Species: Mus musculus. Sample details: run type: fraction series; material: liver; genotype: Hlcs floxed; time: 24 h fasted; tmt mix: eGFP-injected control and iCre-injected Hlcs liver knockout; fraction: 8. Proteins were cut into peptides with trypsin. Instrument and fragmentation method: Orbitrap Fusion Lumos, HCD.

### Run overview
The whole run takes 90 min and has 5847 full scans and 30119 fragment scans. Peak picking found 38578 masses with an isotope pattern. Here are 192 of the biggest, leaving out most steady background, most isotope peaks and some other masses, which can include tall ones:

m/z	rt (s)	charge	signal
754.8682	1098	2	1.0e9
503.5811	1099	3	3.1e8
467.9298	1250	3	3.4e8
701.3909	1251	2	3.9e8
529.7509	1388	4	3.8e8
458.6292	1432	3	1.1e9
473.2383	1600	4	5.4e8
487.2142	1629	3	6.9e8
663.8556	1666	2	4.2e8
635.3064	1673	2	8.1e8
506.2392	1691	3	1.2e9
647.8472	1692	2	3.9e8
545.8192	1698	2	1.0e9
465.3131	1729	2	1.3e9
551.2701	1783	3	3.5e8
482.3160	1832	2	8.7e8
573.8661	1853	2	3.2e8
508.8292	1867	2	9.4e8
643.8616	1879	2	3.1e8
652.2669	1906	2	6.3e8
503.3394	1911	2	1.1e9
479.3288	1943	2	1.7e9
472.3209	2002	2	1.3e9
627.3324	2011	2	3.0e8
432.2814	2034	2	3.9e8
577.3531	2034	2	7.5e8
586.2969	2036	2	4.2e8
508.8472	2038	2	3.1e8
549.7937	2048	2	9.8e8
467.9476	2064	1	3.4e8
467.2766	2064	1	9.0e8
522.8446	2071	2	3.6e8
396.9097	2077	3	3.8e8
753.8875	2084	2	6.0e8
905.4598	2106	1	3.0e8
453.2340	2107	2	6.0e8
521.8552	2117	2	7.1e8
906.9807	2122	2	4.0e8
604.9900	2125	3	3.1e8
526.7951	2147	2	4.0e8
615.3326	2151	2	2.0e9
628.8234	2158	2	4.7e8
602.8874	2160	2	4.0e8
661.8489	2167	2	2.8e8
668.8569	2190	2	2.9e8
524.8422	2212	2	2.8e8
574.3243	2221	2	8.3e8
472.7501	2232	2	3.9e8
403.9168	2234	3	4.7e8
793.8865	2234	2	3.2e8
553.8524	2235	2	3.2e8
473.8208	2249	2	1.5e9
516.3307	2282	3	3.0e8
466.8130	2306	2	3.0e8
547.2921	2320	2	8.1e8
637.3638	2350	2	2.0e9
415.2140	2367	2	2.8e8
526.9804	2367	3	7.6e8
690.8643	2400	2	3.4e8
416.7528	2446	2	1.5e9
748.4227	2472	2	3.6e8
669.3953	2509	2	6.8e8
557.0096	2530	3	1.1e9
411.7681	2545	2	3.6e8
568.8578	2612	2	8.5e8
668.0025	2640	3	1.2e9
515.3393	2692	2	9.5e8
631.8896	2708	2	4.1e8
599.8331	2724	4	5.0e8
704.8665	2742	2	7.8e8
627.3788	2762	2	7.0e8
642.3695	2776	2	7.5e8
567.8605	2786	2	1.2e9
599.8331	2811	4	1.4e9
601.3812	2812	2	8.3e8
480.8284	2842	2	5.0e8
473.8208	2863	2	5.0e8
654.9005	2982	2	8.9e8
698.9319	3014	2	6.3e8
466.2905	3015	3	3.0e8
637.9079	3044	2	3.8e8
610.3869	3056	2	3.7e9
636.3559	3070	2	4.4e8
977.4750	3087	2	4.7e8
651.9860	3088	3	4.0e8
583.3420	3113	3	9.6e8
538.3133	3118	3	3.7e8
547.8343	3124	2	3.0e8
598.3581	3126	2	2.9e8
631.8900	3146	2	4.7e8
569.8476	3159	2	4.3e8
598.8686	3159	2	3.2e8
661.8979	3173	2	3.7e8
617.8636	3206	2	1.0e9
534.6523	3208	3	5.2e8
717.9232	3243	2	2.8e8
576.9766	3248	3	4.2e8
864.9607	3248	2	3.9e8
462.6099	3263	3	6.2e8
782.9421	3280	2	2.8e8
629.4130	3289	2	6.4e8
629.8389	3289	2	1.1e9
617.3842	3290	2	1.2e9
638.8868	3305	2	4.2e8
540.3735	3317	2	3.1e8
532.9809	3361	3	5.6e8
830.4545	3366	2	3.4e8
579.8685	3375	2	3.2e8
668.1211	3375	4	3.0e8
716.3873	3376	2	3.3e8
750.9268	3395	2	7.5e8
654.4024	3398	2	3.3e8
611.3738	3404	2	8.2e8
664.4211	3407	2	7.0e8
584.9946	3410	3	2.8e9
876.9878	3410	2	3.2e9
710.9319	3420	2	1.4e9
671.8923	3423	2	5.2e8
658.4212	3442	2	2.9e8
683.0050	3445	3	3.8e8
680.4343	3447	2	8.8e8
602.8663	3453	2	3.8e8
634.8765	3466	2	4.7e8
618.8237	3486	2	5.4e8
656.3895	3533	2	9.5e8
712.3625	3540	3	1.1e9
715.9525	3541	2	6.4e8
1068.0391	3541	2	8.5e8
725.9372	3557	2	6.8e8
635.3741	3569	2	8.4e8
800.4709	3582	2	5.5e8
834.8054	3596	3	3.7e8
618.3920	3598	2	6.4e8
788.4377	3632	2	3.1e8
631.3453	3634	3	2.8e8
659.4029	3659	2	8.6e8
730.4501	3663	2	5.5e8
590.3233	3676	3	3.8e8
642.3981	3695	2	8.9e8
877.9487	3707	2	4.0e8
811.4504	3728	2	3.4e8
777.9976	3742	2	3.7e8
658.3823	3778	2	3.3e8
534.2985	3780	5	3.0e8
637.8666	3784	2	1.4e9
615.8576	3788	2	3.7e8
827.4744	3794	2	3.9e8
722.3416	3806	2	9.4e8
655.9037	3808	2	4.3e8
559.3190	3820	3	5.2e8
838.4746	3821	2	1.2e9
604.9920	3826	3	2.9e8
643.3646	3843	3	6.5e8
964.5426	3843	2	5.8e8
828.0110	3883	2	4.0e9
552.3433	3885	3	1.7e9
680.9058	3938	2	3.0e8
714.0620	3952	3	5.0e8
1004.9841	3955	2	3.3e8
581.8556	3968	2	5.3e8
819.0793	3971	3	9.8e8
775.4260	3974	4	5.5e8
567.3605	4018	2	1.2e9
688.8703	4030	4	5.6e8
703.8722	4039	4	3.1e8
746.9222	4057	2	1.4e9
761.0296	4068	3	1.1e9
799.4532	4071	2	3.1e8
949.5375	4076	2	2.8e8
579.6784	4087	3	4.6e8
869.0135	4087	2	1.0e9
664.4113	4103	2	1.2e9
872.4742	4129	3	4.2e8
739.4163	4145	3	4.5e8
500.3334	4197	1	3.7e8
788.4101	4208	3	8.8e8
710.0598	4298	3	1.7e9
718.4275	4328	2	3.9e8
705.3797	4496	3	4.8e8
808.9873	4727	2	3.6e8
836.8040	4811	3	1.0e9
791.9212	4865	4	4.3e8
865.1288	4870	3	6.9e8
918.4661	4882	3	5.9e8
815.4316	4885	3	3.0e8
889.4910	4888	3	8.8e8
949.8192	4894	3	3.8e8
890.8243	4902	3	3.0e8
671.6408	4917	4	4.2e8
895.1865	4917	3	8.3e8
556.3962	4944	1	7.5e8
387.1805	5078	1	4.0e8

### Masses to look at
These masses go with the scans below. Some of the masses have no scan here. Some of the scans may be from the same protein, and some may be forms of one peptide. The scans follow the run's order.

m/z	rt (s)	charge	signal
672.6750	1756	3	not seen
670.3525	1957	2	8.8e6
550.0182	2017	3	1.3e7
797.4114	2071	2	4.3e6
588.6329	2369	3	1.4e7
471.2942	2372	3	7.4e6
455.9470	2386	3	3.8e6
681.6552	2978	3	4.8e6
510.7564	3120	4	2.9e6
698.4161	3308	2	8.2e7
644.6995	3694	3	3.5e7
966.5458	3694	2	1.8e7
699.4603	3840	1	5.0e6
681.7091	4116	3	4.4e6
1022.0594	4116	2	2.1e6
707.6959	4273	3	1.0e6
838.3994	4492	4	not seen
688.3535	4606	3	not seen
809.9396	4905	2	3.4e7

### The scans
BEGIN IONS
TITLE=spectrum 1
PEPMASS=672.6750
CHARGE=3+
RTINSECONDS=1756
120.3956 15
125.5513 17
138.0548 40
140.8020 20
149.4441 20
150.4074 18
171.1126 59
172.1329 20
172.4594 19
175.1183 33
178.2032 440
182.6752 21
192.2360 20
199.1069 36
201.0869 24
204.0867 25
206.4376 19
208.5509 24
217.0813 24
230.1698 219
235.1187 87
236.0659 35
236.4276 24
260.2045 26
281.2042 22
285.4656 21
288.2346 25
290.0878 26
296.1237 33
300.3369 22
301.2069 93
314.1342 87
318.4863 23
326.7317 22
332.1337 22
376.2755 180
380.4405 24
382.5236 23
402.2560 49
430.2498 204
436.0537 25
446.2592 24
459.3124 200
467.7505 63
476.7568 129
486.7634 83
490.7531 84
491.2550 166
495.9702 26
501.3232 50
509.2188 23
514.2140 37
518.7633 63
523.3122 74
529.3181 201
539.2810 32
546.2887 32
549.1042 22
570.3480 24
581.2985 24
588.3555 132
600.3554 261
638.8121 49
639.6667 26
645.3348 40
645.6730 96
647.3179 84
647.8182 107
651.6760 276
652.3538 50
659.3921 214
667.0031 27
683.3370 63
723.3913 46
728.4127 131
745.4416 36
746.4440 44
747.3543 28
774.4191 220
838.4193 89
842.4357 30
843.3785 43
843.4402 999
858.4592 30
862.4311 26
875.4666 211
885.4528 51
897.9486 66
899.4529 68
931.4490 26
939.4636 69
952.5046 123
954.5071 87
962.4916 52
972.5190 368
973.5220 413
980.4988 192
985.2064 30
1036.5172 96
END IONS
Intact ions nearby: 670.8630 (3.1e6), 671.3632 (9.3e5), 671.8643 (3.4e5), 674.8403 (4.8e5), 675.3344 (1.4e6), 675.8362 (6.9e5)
Candidate: [TMT6plex]-AEVAAGDHPTDAEM[Oxidation]K[TMT6plex], probability 99%
From: Peptidyl-prolyl cis-trans isomerase FKBP4 (Fkbp4, P30416)
Labelled peaks: 230.1698 -> cleaved tag, 296.1237 -> int(PTD-H2O), 301.2069 -> b1, 314.1342 -> int(PTD), 376.2755 -> y1, 402.2560 -> a2, 430.2498 -> b2, 459.3124 -> y2-CH4SO, 486.7634 -> y7-CH4SO(2+), 490.7531 -> b8(2+), 501.3232 -> a3, 514.2140 -> int(PTDAE), 518.7633 -> y7(2+), 523.3122 -> y2, 529.3181 -> b3, 539.2810 -> b9(2+), 588.3555 -> y3-CH4SO, 600.3554 -> b4, 647.3179 -> b11(2+), 647.8182 -> b11(2+) 13C, 652.3538 -> y3, 659.3921 -> y4-CH4SO, 667.0031 -> parent-NH3(3+), 723.3913 -> y4, 728.4127 -> b6, 747.3543 -> b13(2+), 774.4191 -> y5-CH4SO, 838.4193 -> y5, 843.4402 -> b7, 875.4666 -> y6-CH4SO, 939.4636 -> y6, 952.5046 -> a8, 962.4916 -> b8-H2O, 972.5190 -> y7-CH4SO, 973.5220 -> y7-CH4SO 13C, 980.4988 -> b8, 1036.5172 -> y7

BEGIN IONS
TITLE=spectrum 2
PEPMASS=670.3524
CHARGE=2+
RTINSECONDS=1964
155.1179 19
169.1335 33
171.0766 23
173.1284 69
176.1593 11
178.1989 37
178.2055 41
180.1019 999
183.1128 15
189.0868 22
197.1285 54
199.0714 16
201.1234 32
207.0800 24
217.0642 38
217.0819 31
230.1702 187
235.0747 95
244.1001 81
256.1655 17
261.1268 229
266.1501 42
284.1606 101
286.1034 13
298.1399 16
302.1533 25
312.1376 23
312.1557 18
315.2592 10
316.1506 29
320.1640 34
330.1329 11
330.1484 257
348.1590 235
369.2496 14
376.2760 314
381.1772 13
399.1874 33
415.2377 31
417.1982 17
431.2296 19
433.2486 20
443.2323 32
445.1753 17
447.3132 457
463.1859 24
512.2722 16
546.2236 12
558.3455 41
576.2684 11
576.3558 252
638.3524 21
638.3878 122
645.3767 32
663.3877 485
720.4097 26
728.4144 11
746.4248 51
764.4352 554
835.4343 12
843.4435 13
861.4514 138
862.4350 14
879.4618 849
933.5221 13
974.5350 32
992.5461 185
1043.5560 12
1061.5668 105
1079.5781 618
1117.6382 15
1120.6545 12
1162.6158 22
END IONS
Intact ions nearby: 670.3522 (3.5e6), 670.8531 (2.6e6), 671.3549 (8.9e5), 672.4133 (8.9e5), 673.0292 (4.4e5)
Candidate: IM[Oxidation]SIDTSEAK[TMT6plex], probability 99%
From: Xanthine dehydrogenase/oxidase (Xdh, Q00519)
Labelled peaks: 171.0766 -> int(TS-H2O), 173.1284 -> int(SI-CO), 183.1128 -> int(SI-H2O), 189.0868 -> int(TS), 197.1285 -> b2-CH4SO, 199.0714 -> int(DT-H2O), 201.1234 -> int(SI), 207.0800 -> int(M[Oxidation]S-CO), 217.0642 -> int(M[Oxidation]S-H2O), 217.0819 -> int(DT), 230.1702 -> cleaved tag, 235.0747 -> int(M[Oxidation]S), 261.1268 -> b2, 284.1606 -> b3-CH4SO, 298.1399 -> int(SID-H2O), 316.1506 -> int(SID), 320.1640 -> a3, 330.1484 -> b3-H2O, 348.1590 -> b3, 376.2760 -> y1, 417.1982 -> int(SIDT), 431.2296 -> y6-H2O(2+), 443.2323 -> b4-H2O, 447.3132 -> y2, 463.1859 -> int(M[Oxidation]SID), 512.2722 -> b5-CH4SO, 558.3455 -> y3-H2O, 576.2684 -> b5, 576.3558 -> y3, 638.3524 -> parent-CH4SO(2+), 645.3767 -> y4-H2O, 663.3877 -> y4, 746.4248 -> y5-H2O, 764.4352 -> y5, 861.4514 -> y6-H2O, 862.4350 -> y6-NH3, 879.4618 -> y6, 974.5350 -> y7-H2O, 992.5461 -> y7, 1061.5668 -> y8-H2O, 1079.5781 -> y8, 1162.6158 -> y9-CH4SO

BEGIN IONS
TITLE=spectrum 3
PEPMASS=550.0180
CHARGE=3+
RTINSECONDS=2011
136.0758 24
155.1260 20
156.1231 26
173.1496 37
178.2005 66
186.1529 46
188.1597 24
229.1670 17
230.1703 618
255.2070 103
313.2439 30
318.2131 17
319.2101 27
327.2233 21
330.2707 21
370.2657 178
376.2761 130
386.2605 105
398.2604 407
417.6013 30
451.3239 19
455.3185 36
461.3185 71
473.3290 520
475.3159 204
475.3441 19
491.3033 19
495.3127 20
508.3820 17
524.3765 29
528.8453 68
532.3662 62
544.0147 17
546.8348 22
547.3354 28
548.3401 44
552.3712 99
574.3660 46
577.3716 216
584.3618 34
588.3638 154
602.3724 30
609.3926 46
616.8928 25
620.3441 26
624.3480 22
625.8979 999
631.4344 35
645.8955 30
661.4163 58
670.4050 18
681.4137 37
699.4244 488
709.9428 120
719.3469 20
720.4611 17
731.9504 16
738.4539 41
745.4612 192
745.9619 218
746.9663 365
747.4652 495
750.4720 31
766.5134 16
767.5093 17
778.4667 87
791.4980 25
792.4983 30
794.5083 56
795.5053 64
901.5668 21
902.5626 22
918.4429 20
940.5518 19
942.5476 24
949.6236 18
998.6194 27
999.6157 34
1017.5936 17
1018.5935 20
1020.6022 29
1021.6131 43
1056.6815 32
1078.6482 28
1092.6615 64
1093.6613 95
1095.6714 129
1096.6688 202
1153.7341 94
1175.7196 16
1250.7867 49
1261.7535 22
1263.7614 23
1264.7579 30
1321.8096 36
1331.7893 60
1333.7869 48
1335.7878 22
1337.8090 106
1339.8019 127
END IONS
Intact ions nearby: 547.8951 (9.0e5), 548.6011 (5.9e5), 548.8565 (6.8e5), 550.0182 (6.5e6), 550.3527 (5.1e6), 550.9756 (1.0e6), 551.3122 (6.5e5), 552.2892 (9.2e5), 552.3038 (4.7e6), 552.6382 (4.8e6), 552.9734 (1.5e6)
Candidate: [TMT6plex]-PAPPK[TMT6plex]PEPK[TMT6plex], probability 90%
Labelled peaks: 230.1703 -> cleaved tag, 327.2233 -> b1, 370.2657 -> a2, 376.2761 -> y1, 398.2604 -> b2, 417.6013 -> y7(3+), 455.3185 -> y2-H2O, 473.3290 -> y2, 475.3159 -> b5(2+), 495.3127 -> b3, 528.8453 -> y5(2+), 544.0147 -> parent-H2O(3+), 552.3712 -> int(PPK[TMT6plex]), 577.3716 -> y6(2+), 584.3618 -> y3-H2O, 588.3638 -> b7(2+), 602.3724 -> y3, 616.8928 -> y7-H2O(2+), 625.8979 -> y7(2+), 661.4163 -> y8(2+), 681.4137 -> y4-H2O, 699.4244 -> y4, 778.4667 -> int(PPK[TMT6plex]PE), 949.6236 -> b5, 1056.6815 -> y5, 1153.7341 -> y6, 1175.7196 -> b7, 1250.7867 -> y7

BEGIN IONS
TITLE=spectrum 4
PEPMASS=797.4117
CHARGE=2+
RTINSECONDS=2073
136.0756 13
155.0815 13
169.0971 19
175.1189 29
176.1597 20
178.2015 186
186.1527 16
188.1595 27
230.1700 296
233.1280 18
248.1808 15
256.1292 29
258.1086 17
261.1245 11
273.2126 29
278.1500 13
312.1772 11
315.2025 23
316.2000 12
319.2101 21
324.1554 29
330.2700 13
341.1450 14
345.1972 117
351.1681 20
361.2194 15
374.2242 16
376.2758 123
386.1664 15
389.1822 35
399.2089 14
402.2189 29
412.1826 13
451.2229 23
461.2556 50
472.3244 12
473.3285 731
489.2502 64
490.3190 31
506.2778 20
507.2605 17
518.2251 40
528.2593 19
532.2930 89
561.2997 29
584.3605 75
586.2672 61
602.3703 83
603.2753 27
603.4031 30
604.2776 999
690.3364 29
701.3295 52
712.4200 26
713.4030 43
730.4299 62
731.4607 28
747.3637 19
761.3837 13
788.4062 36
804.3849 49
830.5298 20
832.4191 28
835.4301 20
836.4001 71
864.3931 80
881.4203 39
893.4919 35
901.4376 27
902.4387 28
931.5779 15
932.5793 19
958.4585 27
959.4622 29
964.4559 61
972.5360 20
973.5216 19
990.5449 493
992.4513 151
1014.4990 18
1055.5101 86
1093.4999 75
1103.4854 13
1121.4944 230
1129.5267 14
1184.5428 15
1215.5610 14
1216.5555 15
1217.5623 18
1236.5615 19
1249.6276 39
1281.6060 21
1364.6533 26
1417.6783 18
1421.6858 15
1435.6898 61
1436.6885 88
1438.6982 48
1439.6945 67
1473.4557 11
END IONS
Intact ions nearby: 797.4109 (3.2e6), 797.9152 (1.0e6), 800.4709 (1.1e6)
Candidate: [TMT6plex]-DGSDPYQEPK[TMT6plex], probability 99%
From: Ethanolamine-phosphate cytidylyltransferase (Pcyt2, Q922E4)
Labelled peaks: 136.0756 -> immonium Y, 230.1700 -> cleaved tag, 233.1280 -> int(PY-CO), 258.1086 -> int(QE), 261.1245 -> int(PY), 345.1972 -> b1, 374.2242 -> a2, 376.2758 -> y1, 389.1822 -> int(PYQ), 402.2189 -> b2, 461.2556 -> a3, 473.3285 -> y2, 489.2502 -> b3, 518.2251 -> int(PYQE), 584.3605 -> y3-H2O, 586.2672 -> b4-H2O, 602.3703 -> y3, 604.2776 -> b4, 701.3295 -> b5, 712.4200 -> y4-H2O, 713.4030 -> y4-NH3, 730.4299 -> y4, 788.4062 -> parent-H2O(2+), 836.4001 -> a6, 864.3931 -> b6, 893.4919 -> y5, 964.4559 -> a7, 972.5360 -> y6-H2O, 973.5216 -> y6-NH3, 990.5449 -> y6, 992.4513 -> b7, 1093.4999 -> a8, 1103.4854 -> b8-H2O, 1121.4944 -> b8, 1249.6276 -> y9

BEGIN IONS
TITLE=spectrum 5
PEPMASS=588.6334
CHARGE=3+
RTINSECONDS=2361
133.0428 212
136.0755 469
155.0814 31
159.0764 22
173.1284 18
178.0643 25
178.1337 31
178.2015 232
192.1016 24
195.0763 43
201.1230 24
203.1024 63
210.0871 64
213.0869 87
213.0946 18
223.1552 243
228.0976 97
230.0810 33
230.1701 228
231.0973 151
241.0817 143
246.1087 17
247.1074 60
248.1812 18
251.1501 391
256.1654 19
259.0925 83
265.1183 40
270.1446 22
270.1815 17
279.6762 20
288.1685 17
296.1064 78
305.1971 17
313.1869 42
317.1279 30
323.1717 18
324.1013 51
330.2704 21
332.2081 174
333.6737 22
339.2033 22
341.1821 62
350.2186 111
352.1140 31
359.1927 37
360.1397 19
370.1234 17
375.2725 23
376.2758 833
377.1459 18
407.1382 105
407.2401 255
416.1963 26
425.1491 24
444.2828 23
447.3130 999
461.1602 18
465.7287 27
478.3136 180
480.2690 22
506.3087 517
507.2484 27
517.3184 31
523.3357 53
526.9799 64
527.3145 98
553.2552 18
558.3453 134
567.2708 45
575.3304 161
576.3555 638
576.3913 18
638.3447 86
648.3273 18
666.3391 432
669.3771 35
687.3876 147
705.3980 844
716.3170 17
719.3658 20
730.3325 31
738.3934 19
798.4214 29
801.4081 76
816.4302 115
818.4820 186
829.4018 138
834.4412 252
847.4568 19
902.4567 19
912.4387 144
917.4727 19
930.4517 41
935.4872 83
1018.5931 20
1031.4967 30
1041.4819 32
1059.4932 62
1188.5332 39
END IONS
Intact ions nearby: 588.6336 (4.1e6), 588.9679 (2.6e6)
Candidate: HLVGVC[Carbamidomethyl]YTEEEAK[TMT6plex], probability 99%
From: Cytochrome c1, heme protein, mitochondrial (Cyc1, Q9D0M3)
Labelled peaks: 133.0428 -> immonium C(cam), 136.0755 -> immonium Y, 203.1024 -> int(TE-CO), 213.0869 -> int(TE-H2O), 223.1552 -> a2, 230.1701 -> cleaved tag, 231.0973 -> int(TE), 241.0817 -> int(EE-H2O), 247.1074 -> int(YT-H2O), 251.1501 -> b2, 256.1654 -> int(VGV), 259.0925 -> int(EE), 265.1183 -> int(YT), 270.1815 -> int(LVG), 279.6762 -> y3-H2O(2+), 296.1064 -> int(C[Carbamidomethyl]Y-CO), 317.1279 -> int(GVC[Carbamidomethyl]), 324.1013 -> int(C[Carbamidomethyl]Y), 332.2081 -> b3-H2O, 333.6737 -> b6(2+), 350.2186 -> b3, 360.1397 -> int(TEE), 376.2758 -> y1, 407.1382 -> int(C[Carbamidomethyl]YT-H2O), 407.2401 -> b4, 416.1963 -> int(VGVC[Carbamidomethyl]), 425.1491 -> int(C[Carbamidomethyl]YT), 447.3130 -> y2, 465.7287 -> b8(2+), 478.3136 -> a5, 506.3087 -> b5, 558.3453 -> y3-H2O, 576.3555 -> y3, 638.3447 -> a6, 648.3273 -> b6-H2O, 666.3391 -> b6, 687.3876 -> y4-H2O, 705.3980 -> y4, 801.4081 -> a7, 816.4302 -> y5-H2O, 829.4018 -> b7, 834.4412 -> y5, 902.4567 -> a8, 912.4387 -> b8-H2O, 917.4727 -> y6-H2O, 930.4517 -> b8, 935.4872 -> y6, 1031.4967 -> a9, 1041.4819 -> b9-H2O, 1059.4932 -> b9, 1188.5332 -> b10

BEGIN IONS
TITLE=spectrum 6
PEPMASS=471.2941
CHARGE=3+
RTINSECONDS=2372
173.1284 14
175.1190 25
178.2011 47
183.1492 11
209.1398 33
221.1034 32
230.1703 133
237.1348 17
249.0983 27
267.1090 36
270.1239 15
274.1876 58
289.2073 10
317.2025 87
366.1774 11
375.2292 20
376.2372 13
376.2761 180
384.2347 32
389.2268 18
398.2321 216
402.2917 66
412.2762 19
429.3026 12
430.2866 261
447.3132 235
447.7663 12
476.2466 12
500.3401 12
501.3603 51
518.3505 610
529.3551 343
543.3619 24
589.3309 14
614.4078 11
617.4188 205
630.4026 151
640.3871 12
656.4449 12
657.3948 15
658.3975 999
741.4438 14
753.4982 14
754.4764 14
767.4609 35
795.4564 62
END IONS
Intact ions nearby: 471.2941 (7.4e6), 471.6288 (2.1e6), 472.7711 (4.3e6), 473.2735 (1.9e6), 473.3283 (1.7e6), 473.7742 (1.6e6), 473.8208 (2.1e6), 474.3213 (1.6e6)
Candidate: [TMT6plex]-SIVEHVAAK[TMT6plex], probability 99%
From: Phosphoserine phosphatase (Psph, Q99LS3)
Labelled peaks: 209.1398 -> int(HV-CO), 230.1703 -> cleaved tag, 237.1348 -> int(HV), 249.0983 -> int(EH-H2O), 267.1090 -> int(EH), 289.2073 -> a1, 317.2025 -> b1, 366.1774 -> int(VEH), 376.2761 -> y1, 389.2268 -> b5-H2O(2+), 398.2321 -> b5(2+), 402.2917 -> a2, 412.2762 -> b2-H2O, 429.3026 -> y2-H2O, 430.2866 -> b2, 447.3132 -> y2, 447.7663 -> b6(2+), 500.3401 -> y3-H2O, 501.3603 -> a3, 518.3505 -> y3, 529.3551 -> b3, 617.4188 -> y4, 630.4026 -> a4, 640.3871 -> b4-H2O, 658.3975 -> b4, 754.4764 -> y5, 767.4609 -> a5, 795.4564 -> b5

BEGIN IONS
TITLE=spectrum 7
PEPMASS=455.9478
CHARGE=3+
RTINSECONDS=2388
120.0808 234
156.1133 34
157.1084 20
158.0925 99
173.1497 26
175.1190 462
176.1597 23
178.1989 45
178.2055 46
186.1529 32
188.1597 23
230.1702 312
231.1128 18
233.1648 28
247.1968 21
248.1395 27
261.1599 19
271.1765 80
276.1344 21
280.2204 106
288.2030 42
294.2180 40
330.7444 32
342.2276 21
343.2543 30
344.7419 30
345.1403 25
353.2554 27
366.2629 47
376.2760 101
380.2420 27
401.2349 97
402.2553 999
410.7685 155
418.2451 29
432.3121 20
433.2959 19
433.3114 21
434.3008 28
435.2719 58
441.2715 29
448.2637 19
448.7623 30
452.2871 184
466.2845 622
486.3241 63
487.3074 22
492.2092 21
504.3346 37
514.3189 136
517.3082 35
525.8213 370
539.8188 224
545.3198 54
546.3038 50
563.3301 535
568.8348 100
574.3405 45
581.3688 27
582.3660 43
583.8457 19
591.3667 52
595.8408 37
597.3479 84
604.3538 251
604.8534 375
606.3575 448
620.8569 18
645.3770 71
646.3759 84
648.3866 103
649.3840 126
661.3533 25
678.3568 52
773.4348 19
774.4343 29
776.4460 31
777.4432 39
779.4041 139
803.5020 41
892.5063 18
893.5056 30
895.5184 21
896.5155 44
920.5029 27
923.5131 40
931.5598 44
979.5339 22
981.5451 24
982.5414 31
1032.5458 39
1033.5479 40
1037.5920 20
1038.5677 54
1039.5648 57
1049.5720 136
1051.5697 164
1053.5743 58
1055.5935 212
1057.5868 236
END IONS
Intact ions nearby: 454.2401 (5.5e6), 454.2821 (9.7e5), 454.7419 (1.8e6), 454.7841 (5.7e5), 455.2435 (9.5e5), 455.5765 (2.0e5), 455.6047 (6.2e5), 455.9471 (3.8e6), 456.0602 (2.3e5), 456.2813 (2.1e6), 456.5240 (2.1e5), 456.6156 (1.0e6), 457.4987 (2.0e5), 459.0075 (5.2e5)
Candidate: [TMT6plex]-K[TMT6plex]TDQFLR, probability 99%
From: Ubiquinone biosynthesis protein COQ9, mitochondrial (Coq9, Q8K1Z0)
Labelled peaks: 120.0808 -> immonium F, 157.1084 -> y1-H2O, 158.0925 -> y1-NH3, 175.1190 -> y1, 230.1702 -> cleaved tag, 271.1765 -> y2-NH3, 288.2030 -> y2, 294.2180 -> b1(2+), 344.7419 -> b2(2+), 345.1403 -> int(TDQ), 402.2553 -> b3(2+), 418.2451 -> y3-NH3, 435.2719 -> y3, 466.2845 -> b4(2+), 492.2092 -> int(TDQF), 539.8188 -> b5(2+), 545.3198 -> y4-H2O, 546.3038 -> y4-NH3, 563.3301 -> y4, 678.3568 -> y5, 779.4041 -> y6, 803.5020 -> b3, 931.5598 -> b4

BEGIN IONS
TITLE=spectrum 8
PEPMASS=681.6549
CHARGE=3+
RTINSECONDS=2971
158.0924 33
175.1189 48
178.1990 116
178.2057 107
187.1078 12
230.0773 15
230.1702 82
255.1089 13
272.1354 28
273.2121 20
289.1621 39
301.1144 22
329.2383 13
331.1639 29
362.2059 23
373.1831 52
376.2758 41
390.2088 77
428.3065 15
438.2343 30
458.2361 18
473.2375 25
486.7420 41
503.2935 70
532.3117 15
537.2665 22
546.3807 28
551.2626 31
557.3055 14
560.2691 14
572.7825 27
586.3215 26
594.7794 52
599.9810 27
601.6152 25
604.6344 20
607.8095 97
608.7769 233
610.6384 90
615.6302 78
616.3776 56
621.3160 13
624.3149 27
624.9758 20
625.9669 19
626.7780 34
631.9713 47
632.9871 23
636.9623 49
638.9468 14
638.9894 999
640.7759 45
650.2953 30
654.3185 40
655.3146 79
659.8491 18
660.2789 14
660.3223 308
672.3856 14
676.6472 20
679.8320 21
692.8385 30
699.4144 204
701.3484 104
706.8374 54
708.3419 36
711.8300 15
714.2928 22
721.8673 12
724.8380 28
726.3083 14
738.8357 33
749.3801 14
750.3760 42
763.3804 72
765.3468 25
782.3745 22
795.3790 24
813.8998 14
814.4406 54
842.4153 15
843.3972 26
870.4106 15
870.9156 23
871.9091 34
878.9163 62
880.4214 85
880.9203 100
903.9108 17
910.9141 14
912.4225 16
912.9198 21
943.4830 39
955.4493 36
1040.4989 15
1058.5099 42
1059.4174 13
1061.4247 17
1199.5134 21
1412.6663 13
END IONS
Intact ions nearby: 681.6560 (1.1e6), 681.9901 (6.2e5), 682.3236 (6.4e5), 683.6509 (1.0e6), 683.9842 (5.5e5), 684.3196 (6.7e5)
Candidate: [TMT6plex]-C[Carbamidomethyl]M[Oxidation]LDRDEDM[Oxidation]LITGGR, probability 90%
From: Xanthine dehydrogenase/oxidase (Xdh, Q00519)
Labelled peaks: 158.0924 -> y1-NH3, 175.1189 -> y1, 230.1702 -> cleaved tag, 272.1354 -> y3-NH3, 289.1621 -> y3, 362.2059 -> a1, 373.1831 -> y4-NH3, 390.2088 -> y4, 473.2375 -> b2-CH4SO, 503.2935 -> y5, 586.3215 -> b3-CH4SO, 616.3776 -> y6, 640.7759 -> b8(2+), 660.3223 -> parent-CH4SO(3+), 699.4144 -> y7-CH4SO, 701.3484 -> b4-CH4SO, 714.2928 -> b9(2+), 765.3468 -> b4, 814.4406 -> y8-CH4SO, 943.4830 -> y9-CH4SO, 1058.5099 -> y10-CH4SO

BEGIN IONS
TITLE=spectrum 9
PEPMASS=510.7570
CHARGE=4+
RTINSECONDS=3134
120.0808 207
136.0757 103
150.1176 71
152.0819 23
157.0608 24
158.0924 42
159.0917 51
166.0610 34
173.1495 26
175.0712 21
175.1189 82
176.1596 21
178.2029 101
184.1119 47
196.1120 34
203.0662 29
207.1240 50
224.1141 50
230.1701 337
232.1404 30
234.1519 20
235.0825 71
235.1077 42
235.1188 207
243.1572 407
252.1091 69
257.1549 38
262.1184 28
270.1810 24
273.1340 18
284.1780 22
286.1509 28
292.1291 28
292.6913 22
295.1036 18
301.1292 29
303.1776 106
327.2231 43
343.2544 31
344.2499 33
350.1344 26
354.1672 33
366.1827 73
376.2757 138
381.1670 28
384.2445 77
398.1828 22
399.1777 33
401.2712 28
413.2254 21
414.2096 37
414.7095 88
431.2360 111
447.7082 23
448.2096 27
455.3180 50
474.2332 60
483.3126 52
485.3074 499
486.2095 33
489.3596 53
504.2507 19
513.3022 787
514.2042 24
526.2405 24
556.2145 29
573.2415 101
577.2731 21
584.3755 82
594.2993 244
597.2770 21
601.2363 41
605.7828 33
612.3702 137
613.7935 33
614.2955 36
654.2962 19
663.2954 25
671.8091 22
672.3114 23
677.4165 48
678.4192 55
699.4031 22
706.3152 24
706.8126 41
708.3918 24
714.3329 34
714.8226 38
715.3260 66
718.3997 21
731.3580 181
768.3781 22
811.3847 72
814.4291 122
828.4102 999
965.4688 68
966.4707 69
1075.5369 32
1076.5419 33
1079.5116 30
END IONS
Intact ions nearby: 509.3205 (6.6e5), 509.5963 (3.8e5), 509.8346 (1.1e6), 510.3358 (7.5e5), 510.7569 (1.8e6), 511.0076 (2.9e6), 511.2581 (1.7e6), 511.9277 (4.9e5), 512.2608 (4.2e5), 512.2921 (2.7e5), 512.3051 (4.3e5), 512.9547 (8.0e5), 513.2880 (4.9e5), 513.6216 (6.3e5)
Candidate: [TMT6plex]-PWVSDFNHPHYQAGR, probability 99%
From: Cytosolic non-specific dipeptidase (Cndp2, Q9D1A2)
Labelled peaks: 120.0808 -> immonium F, 136.0757 -> immonium Y, 158.0924 -> y1-NH3, 159.0917 -> immonium W, 175.0712 -> int(SD-CO), 175.1189 -> y1, 203.0662 -> int(SD), 207.1240 -> int(HP-CO), 224.1141 -> int(NH-CO), 230.1701 -> cleaved tag, 232.1404 -> y2, 235.1188 -> int(HP), 252.1091 -> int(NH), 262.1184 -> int(FN), 273.1340 -> int(HY-CO), 286.1509 -> y3-NH3, 292.1291 -> int(YQ), 301.1292 -> int(HY), 303.1776 -> y3, 327.2231 -> b1, 350.1344 -> int(SDF), 366.1827 -> y6(2+), 398.1828 -> int(PHY), 399.1777 -> int(FNH), 413.2254 -> y4-H2O, 414.2096 -> y4-NH3, 414.7095 -> y7(2+), 431.2360 -> y4, 485.3074 -> a2, 513.3022 -> b2, 514.2042 -> int(DFNH), 526.2405 -> int(PHYQ), 577.2731 -> y5-NH3, 584.3755 -> a3, 594.2993 -> y5, 597.2770 -> int(PHYQA), 612.3702 -> b3, 613.7935 -> y10(2+), 614.2955 -> y10(2+) 13C, 654.2962 -> int(PHYQAG), 699.4031 -> b4, 706.3152 -> y12-NH3(2+), 706.8126 -> y12-NH3(2+) 13C, 714.3329 -> y6-NH3, 714.8226 -> y12(2+), 715.3260 -> y12(2+) 13C, 731.3580 -> y6, 811.3847 -> y7-NH3, 814.4291 -> b5, 828.4102 -> y7, 965.4688 -> y8, 966.4707 -> y8 13C, 1075.5369 -> b7, 1076.5419 -> b7 13C, 1079.5116 -> y9

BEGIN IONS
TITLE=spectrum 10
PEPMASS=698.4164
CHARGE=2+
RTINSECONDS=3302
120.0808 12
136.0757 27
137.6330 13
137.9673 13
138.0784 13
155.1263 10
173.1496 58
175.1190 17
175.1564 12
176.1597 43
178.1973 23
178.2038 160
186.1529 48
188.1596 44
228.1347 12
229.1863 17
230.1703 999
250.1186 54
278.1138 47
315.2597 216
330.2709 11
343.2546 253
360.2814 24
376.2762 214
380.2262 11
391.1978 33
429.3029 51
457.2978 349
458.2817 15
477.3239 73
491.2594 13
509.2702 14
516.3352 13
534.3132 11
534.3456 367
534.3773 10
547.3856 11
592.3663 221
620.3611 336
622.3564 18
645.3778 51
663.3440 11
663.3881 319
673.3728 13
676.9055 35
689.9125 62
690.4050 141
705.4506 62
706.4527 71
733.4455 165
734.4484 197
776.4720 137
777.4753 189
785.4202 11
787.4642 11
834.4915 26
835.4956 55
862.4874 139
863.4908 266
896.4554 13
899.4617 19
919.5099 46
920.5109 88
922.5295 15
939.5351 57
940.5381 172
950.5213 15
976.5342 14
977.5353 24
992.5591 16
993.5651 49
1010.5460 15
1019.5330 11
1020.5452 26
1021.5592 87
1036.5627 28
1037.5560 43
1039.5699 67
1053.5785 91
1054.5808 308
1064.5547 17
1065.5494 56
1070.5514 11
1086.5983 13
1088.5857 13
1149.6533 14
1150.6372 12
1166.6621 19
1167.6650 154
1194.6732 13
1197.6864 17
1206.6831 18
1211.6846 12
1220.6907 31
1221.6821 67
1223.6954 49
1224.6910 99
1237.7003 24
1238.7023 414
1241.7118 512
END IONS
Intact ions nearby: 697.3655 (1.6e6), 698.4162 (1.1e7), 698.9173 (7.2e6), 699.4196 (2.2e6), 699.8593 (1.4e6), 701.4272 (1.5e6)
Candidate: [TMT6plex]-LNYIEGTK[TMT6plex], probability 99%
From: Cytosolic non-specific dipeptidase (Cndp2, Q9D1A2)
Labelled peaks: 136.0757 -> immonium Y, 230.1703 -> cleaved tag, 315.2597 -> a1, 343.2546 -> b1, 376.2762 -> y1, 380.2262 -> y5-NH3(2+), 391.1978 -> int(NYI), 429.3029 -> a2, 457.2978 -> b2, 477.3239 -> y2, 516.3352 -> y3-H2O, 534.3456 -> y3, 592.3663 -> a3, 620.3611 -> b3, 645.3778 -> y4-H2O, 663.3881 -> y4, 705.4506 -> a4, 733.4455 -> b4, 776.4720 -> y5, 834.4915 -> a5, 862.4874 -> b5, 919.5099 -> b6, 939.5351 -> y6, 1053.5785 -> y7

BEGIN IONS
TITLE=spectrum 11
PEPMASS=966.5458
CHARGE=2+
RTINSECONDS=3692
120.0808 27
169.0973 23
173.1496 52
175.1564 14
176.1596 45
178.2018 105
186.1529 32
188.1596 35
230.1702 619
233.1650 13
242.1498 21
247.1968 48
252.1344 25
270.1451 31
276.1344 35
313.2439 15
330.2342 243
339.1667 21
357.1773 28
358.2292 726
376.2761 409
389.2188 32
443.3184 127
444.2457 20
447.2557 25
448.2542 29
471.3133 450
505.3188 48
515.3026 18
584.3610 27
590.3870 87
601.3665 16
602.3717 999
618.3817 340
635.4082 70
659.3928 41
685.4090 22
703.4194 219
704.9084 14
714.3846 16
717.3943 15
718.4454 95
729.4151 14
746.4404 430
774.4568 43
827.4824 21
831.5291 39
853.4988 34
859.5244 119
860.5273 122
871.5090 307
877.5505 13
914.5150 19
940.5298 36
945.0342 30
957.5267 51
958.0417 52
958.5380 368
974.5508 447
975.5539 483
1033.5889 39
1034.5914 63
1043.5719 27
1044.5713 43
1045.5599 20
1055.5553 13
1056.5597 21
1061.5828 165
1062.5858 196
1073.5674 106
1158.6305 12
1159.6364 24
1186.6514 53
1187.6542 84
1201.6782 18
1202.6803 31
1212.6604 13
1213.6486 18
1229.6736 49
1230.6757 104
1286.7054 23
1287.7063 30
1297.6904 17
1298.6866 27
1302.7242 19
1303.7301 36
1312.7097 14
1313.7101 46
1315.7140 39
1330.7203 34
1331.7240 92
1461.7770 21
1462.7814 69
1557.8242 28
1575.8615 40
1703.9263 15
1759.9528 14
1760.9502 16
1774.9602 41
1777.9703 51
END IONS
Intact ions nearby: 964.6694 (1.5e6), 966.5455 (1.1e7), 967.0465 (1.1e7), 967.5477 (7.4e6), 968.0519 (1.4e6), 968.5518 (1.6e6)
Candidate: [TMT6plex]-QLFQLDSPATPEK[TMT6plex], probability 99%
From: Xanthine dehydrogenase/oxidase (Xdh, Q00519)
Labelled peaks: 120.0808 -> immonium F, 169.0973 -> int(PA), 230.1702 -> cleaved tag, 242.1498 -> int(QL), 252.1344 -> int(PAT-H2O), 270.1451 -> int(PAT), 276.1344 -> int(FQ), 330.2342 -> a1, 357.1773 -> int(QLD), 358.2292 -> b1, 376.2761 -> y1, 389.2188 -> int(LFQ), 443.3184 -> a2, 471.3133 -> b2, 505.3188 -> y2, 584.3610 -> y3-H2O, 590.3870 -> a3, 602.3717 -> y3, 618.3817 -> b3, 685.4090 -> y4-H2O, 703.4194 -> y4, 718.4454 -> a4, 729.4151 -> b4-NH3, 746.4404 -> b4, 774.4568 -> y5, 831.5291 -> a5, 853.4988 -> y6-H2O, 859.5244 -> b5, 860.5273 -> b5 13C, 871.5090 -> y6, 940.5298 -> y7-H2O, 958.0417 -> parent-NH3(2+), 958.5380 -> y7, 974.5508 -> b6, 975.5539 -> b6 13C, 1033.5889 -> a7, 1043.5719 -> b7-H2O, 1055.5553 -> y8-H2O, 1061.5828 -> b7, 1062.5858 -> b7 13C, 1073.5674 -> y8, 1158.6305 -> b8, 1186.6514 -> y9, 1201.6782 -> a9, 1229.6736 -> b9, 1297.6904 -> y10-NH3, 1298.6866 -> y10-NH3 13C, 1302.7242 -> a10, 1312.7097 -> b10-H2O, 1330.7203 -> b10, 1461.7770 -> y11, 1557.8242 -> y12-NH3

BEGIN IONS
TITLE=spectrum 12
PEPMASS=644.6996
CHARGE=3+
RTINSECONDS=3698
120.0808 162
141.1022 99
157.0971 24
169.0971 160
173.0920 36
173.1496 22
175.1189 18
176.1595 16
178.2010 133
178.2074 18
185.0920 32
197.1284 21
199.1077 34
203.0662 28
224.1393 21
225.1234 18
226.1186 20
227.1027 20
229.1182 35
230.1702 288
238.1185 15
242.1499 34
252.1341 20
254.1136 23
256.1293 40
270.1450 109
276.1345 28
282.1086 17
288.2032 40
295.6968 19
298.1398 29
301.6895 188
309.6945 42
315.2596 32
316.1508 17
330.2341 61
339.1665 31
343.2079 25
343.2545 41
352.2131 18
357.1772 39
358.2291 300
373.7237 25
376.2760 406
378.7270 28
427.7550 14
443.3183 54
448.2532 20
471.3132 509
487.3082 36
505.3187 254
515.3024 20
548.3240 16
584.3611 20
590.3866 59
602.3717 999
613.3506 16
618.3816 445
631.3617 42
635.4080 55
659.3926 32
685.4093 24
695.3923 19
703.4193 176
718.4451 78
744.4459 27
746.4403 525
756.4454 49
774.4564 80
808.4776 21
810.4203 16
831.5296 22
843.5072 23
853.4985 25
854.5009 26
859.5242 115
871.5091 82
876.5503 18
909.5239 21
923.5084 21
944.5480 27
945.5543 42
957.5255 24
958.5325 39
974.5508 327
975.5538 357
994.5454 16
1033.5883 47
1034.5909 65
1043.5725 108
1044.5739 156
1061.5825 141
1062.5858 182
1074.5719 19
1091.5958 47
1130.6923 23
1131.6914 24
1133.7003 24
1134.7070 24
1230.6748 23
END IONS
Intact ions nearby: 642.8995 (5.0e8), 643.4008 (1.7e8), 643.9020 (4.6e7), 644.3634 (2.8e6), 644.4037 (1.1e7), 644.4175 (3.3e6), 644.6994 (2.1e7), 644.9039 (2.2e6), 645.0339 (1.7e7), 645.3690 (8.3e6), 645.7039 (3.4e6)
The same neutral mass as scan 11, in a different charge state and at about the same time. Recurring here: scan 11's b7, y1, y2, y3, y4, y5, y6 and y7.
Candidate: [TMT6plex]-QLFQLDSPATPEK[TMT6plex], probability 99%
From: Xanthine dehydrogenase/oxidase (Xdh, Q00519)
Labelled peaks: 120.0808 -> immonium F, 141.1022 -> int(PA-CO), 157.0971 -> int(SP-CO), 169.0971 -> int(PA), 173.0920 -> int(AT), 185.0920 -> int(SP), 199.1077 -> int(TP), 203.0662 -> int(DS), 227.1027 -> int(PE), 229.1182 -> int(LD), 230.1702 -> cleaved tag, 238.1185 -> int(SPA-H2O), 242.1499 -> int(QL), 252.1341 -> int(PAT-H2O), 256.1293 -> int(SPA), 270.1450 -> int(PAT), 276.1345 -> int(FQ), 298.1398 -> int(LDS-H2O), 301.6895 -> y3(2+), 316.1508 -> int(LDS), 330.2341 -> a1, 343.2079 -> y4-H2O(2+), 352.2131 -> y4(2+), 357.1772 -> int(QLD), 358.2291 -> b1, 376.2760 -> y1, 378.7270 -> y5-H2O(2+), 443.3183 -> a2, 471.3132 -> b2, 487.3082 -> y2-H2O, 505.3187 -> y2, 584.3611 -> y3-H2O, 590.3866 -> a3, 602.3717 -> y3, 618.3816 -> b3, 685.4093 -> y4-H2O, 703.4193 -> y4, 718.4451 -> a4, 746.4403 -> b4, 756.4454 -> y5-H2O, 774.4564 -> y5, 831.5296 -> a5, 853.4985 -> y6-H2O, 854.5009 -> y6-H2O 13C, 859.5242 -> b5, 871.5091 -> y6, 957.5255 -> b6-NH3, 958.5325 -> y7, 974.5508 -> b6, 975.5538 -> b6 13C, 1033.5883 -> a7, 1043.5725 -> b7-H2O, 1061.5825 -> b7, 1062.5858 -> b7 13C

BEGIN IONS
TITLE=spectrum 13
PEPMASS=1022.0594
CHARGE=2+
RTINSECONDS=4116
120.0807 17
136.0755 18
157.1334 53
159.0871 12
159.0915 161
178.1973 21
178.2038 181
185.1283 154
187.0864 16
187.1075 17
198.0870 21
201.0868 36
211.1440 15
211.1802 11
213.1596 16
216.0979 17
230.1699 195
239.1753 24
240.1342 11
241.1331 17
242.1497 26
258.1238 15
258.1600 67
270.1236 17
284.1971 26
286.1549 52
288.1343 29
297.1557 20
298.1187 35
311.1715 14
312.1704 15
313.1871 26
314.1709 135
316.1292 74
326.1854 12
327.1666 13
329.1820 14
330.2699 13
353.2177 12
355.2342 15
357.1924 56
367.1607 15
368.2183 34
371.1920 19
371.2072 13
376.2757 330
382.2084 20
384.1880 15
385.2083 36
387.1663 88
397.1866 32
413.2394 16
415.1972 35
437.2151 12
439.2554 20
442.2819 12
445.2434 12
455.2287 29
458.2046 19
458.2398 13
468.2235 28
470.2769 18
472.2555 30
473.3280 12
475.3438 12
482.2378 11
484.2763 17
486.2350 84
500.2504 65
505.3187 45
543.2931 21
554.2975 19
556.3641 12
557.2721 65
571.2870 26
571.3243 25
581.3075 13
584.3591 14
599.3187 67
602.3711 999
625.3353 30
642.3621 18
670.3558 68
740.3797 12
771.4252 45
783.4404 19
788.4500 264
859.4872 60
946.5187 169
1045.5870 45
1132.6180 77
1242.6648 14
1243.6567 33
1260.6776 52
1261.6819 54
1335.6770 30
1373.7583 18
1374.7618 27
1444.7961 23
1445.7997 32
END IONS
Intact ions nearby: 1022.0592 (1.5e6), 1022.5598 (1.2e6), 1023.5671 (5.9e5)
Candidate: LAEWVAIQSVSAWPEK[TMT6plex], probability 99%
From: Cytosolic non-specific dipeptidase (Cndp2, Q9D1A2)
Labelled peaks: 157.1334 -> a2, 159.0915 -> immonium W, 185.1283 -> b2, 187.1075 -> int(SV), 198.0870 -> int(QS-H2O), 201.0868 -> int(AE), 216.0979 -> int(QS), 230.1699 -> cleaved tag, 242.1497 -> int(IQ), 258.1238 -> int(AW), 258.1600 -> int(WV-CO), 284.1971 -> int(VAI), 286.1549 -> int(WV), 288.1343 -> int(EW-CO), 298.1187 -> int(EW-H2O), 311.1715 -> int(IQS-H2O), 313.1871 -> int(AIQ), 314.1709 -> b3, 316.1292 -> int(EW), 329.1820 -> int(IQS), 357.1924 -> int(WVA), 376.2757 -> y1, 387.1663 -> int(AEW), 397.1866 -> int(EWV-H2O), 415.1972 -> int(EWV), 470.2769 -> int(WVAI), 472.2555 -> a4, 482.2378 -> b4-H2O, 486.2350 -> int(AEWV), 500.2504 -> b4, 505.3187 -> y2, 571.3243 -> a5, 581.3075 -> b5-H2O, 584.3591 -> y3-H2O, 599.3187 -> b5, 602.3711 -> y3, 642.3621 -> a6, 670.3558 -> b6, 771.4252 -> y4-NH3, 783.4404 -> b7, 788.4500 -> y4, 859.4872 -> y5, 946.5187 -> y6, 1045.5870 -> y7, 1132.6180 -> y8, 1242.6648 -> y9-H2O, 1243.6567 -> y9-NH3, 1260.6776 -> y9, 1261.6819 -> y9 13C, 1373.7583 -> y10, 1374.7618 -> y10 13C, 1444.7961 -> y11, 1445.7997 -> y11 13C

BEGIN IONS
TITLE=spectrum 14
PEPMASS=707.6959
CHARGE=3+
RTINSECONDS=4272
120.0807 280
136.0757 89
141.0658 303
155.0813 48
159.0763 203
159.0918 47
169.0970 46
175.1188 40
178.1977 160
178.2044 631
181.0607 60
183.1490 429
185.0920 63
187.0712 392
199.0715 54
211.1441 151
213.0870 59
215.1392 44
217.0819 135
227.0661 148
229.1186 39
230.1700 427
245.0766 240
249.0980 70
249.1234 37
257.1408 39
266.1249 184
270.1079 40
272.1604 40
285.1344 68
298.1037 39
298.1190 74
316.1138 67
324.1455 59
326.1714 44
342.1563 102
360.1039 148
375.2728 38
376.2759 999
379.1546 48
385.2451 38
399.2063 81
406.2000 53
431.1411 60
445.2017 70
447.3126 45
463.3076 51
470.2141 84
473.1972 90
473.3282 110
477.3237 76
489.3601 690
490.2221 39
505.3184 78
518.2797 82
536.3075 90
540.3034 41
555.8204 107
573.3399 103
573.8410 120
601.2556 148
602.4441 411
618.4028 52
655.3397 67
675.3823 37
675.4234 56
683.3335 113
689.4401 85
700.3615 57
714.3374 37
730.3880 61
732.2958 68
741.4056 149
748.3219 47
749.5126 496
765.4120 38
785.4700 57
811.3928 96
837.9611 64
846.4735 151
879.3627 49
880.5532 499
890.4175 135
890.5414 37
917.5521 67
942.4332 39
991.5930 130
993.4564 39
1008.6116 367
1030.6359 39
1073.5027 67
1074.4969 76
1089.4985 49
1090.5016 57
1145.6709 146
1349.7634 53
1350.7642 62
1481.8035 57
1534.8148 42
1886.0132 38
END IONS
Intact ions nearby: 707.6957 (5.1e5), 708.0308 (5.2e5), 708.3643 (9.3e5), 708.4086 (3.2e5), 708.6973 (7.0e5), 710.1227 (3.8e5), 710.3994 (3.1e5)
Candidate: ADEDPIMGFHQMFLLK[TMT6plex], probability 99%
From: Nuclear transport factor 2 (Nutf2, P61971)
Labelled peaks: 120.0807 -> immonium F, 159.0763 -> a2, 187.0712 -> b2, 230.1700 -> cleaved tag, 298.1037 -> b3-H2O, 316.1138 -> b3, 326.1714 -> int(DPI), 342.1563 -> int(GFH), 360.1039 -> int(DED), 376.2759 -> y1, 399.2063 -> int(PIMG), 431.1411 -> b4, 470.2141 -> int(GFHQ), 473.1972 -> int(MGFH), 489.3601 -> y2, 573.3399 -> y7(2+), 573.8410 -> y7(2+) 13C, 602.4441 -> y3, 675.3823 -> y9(2+), 683.3335 -> int(PIMGFH), 749.5126 -> y4, 880.5532 -> y5, 991.5930 -> y6-NH3, 1008.6116 -> y6, 1145.6709 -> y7, 1349.7634 -> y9, 1350.7642 -> y9 13C

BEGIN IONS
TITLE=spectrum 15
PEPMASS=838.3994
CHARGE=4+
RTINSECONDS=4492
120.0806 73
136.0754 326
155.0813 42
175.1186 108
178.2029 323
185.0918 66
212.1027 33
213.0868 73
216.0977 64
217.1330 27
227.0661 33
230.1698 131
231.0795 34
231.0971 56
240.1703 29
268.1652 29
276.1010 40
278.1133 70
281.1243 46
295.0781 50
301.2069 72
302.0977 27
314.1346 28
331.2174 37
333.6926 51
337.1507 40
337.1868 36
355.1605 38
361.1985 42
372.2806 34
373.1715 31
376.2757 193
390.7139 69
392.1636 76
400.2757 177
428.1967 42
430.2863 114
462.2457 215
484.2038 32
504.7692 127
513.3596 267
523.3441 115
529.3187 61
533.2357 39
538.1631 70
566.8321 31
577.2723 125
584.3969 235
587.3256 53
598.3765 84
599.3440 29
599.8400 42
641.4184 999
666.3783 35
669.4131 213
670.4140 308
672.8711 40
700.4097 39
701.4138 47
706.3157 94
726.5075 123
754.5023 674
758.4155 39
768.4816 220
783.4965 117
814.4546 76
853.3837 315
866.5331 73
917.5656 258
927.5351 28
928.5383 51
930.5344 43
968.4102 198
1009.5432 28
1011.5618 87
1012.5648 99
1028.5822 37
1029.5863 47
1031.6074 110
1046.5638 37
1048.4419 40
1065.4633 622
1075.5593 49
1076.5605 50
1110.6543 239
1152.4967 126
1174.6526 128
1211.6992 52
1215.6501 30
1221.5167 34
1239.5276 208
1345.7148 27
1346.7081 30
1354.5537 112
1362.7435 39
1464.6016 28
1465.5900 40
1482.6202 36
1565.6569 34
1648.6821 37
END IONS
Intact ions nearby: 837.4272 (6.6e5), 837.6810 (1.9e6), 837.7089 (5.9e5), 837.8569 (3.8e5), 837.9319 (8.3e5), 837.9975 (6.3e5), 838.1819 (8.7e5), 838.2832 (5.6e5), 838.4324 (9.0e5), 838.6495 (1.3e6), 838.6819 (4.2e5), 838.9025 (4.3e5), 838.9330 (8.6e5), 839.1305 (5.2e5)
Candidate: [TMT6plex]-AVLAGIYNTTELVM[Oxidation]M[Oxidation]QDSSPDFEDTWR, probability 99%
From: Ubiquinone biosynthesis protein COQ9, mitochondrial (Coq9, Q8K1Z0)
Labelled peaks: 120.0806 -> immonium F, 136.0754 -> immonium Y, 175.1186 -> y1, 185.0918 -> int(SP), 213.0868 -> int(PD), 216.0977 -> int(NT), 230.1698 -> cleaved tag, 231.0971 -> int(TE), 276.1010 -> int(M[Oxidation]Q), 278.1133 -> int(YN), 295.0781 -> int(M[Oxidation]M[Oxidation]), 301.2069 -> b1, 361.1985 -> y2, 372.2806 -> a2, 400.2757 -> b2, 462.2457 -> y3, 513.3596 -> b3, 533.2357 -> y8(2+), 538.1631 -> int(M[Oxidation]M[Oxidation]QD), 577.2723 -> y4, 584.3969 -> b4, 641.4184 -> b5, 706.3157 -> y5, 726.5075 -> a6, 754.5023 -> b6, 853.3837 -> y6, 917.5656 -> b7, 968.4102 -> y7, 1031.6074 -> b8, 1048.4419 -> y8-NH3, 1065.4633 -> y8, 1152.4967 -> y9, 1221.5167 -> y10-H2O, 1239.5276 -> y10, 1345.7148 -> b11-NH3, 1346.7081 -> b11-NH3 13C, 1354.5537 -> y11, 1362.7435 -> b11, 1464.6016 -> y12-H2O, 1465.5900 -> y12-NH3, 1482.6202 -> y12, 1565.6569 -> y13-CH4SO
Probable second peptide in the scan: [TMT6plex]-TVPAAVPGIC[Carbamidomethyl]FLSGGMSEEDATLNLNAINR (4+), giving 430.2863 -> b2, 587.3256 -> y5, 598.3765 -> b4, 669.4131 -> b5, 700.4097 -> y6, 768.4816 -> b6, 814.4546 -> y7, 927.5351 -> y8, 1028.5822 -> y9

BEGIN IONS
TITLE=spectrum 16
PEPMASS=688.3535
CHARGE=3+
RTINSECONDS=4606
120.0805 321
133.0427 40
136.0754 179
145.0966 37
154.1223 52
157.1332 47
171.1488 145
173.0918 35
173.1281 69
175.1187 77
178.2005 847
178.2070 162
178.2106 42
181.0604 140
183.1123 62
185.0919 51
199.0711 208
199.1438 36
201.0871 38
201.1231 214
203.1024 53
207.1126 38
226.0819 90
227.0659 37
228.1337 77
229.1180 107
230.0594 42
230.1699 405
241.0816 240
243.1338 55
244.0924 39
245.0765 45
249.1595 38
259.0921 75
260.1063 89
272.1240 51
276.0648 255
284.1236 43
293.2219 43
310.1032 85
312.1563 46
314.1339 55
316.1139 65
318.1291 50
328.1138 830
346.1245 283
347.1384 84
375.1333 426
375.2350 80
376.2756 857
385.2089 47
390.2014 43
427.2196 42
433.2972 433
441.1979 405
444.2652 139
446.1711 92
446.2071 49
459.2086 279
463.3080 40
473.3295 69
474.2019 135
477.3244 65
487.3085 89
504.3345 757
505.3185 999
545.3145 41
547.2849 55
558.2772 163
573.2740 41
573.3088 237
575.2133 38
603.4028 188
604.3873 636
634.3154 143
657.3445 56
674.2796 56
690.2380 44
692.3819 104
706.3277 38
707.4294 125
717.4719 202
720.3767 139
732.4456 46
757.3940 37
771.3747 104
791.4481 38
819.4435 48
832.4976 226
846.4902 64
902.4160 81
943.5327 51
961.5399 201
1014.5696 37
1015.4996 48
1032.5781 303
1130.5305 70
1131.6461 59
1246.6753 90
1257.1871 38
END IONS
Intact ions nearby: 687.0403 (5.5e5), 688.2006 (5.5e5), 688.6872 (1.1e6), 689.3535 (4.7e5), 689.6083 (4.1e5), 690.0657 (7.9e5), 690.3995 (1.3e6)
Candidate: [Acetyl]-SESLVVC[Carbamidomethyl]DVAEDLVEK[TMT6plex], probability 99%
From: Glia maturation factor beta (Gmfb, Q9CQI3)
Labelled peaks: 133.0427 -> immonium C(cam), 171.1488 -> int(VV-CO), 173.0918 -> int(AE-CO), 173.1281 -> int(SL-CO), 183.1123 -> int(SL-H2O), 199.1438 -> int(VV), 201.0871 -> int(AE), 201.1231 -> int(SL), 227.0659 -> int(ED-H2O), 229.1180 -> int(DL), 230.1699 -> cleaved tag, 241.0816 -> b2-H2O, 245.0765 -> int(ED), 259.0921 -> b2, 260.1063 -> int(VC[Carbamidomethyl]), 276.0648 -> int(C[Carbamidomethyl]D), 316.1139 -> int(AED), 318.1291 -> a3, 328.1138 -> b3-H2O, 346.1245 -> b3, 375.1333 -> int(VC[Carbamidomethyl]D), 376.2756 -> y1, 441.1979 -> b4-H2O, 446.1711 -> int(C[Carbamidomethyl]DVA), 459.2086 -> b4, 474.2019 -> int(VVC[Carbamidomethyl]D), 487.3085 -> y2-H2O, 505.3185 -> y2, 558.2772 -> b5, 573.3088 -> y13(3+), 604.3873 -> y3, 657.3445 -> b6, 717.4719 -> y4, 832.4976 -> y5, 943.5327 -> y6-H2O, 961.5399 -> y6, 1014.5696 -> y7-H2O, 1032.5781 -> y7, 1131.6461 -> y8, 1246.6753 -> y9

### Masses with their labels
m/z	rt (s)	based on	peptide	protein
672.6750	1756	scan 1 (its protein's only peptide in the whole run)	[TMT6plex]-AEVAAGDHPTDAEM[Oxidation]K[TMT6plex]	Fkbp4 (rests on one peptide)
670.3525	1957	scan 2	IM[Oxidation]SIDTSEAK[TMT6plex]	Xdh
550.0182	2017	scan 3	[TMT6plex]-PAPPK[TMT6plex]PEPK[TMT6plex]	-
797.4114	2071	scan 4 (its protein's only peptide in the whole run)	[TMT6plex]-DGSDPYQEPK[TMT6plex]	Pcyt2 (rests on one peptide)
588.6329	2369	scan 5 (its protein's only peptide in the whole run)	HLVGVC[Carbamidomethyl]YTEEEAK[TMT6plex]	Cyc1 (rests on one peptide)
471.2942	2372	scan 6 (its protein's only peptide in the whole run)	[TMT6plex]-SIVEHVAAK[TMT6plex]	Psph (rests on one peptide)
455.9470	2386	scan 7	[TMT6plex]-K[TMT6plex]TDQFLR	Coq9
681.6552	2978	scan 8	[TMT6plex]-C[Carbamidomethyl]M[Oxidation]LDRDEDM[Oxidation]LITGGR	Xdh
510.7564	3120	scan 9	[TMT6plex]-PWVSDFNHPHYQAGR	Cndp2
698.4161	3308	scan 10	[TMT6plex]-LNYIEGTK[TMT6plex]	Cndp2
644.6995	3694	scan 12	[TMT6plex]-QLFQLDSPATPEK[TMT6plex]	Xdh
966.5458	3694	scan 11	[TMT6plex]-QLFQLDSPATPEK[TMT6plex]	Xdh
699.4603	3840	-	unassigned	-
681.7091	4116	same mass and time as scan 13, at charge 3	LAEWVAIQSVSAWPEK[TMT6plex]	Cndp2
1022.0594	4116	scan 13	LAEWVAIQSVSAWPEK[TMT6plex]	Cndp2
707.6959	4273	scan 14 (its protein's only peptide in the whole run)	ADEDPIMGFHQMFLLK[TMT6plex]	Nutf2 (rests on one peptide)
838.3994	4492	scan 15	[TMT6plex]-AVLAGIYNTTELVM[Oxidation]M[Oxidation]QDSSPDFEDTWR	Coq9
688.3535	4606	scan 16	[Acetyl]-SESLVVC[Carbamidomethyl]DVAEDLVEK[TMT6plex]	Gmfb
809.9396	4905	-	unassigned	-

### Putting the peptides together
- Scans 2, 8, 11 and 12: 3 peptides of Xanthine dehydrogenase/oxidase (Xdh, Q00519). These scans cover residues 620-629, 828-842 and 1295-1307 of its 1335 residues.
- Scans 7 and 15: 2 peptides of Ubiquinone biosynthesis protein COQ9, mitochondrial (Coq9, Q8K1Z0). These scans cover residues 172-178 and 240-266 of its 313 residues.
- Scans 9, 10 and 13: 3 peptides of Cytosolic non-specific dipeptidase (Cndp2, Q9D1A2). These scans cover residues 22-37, 384-398 and 454-461 of its 475 residues.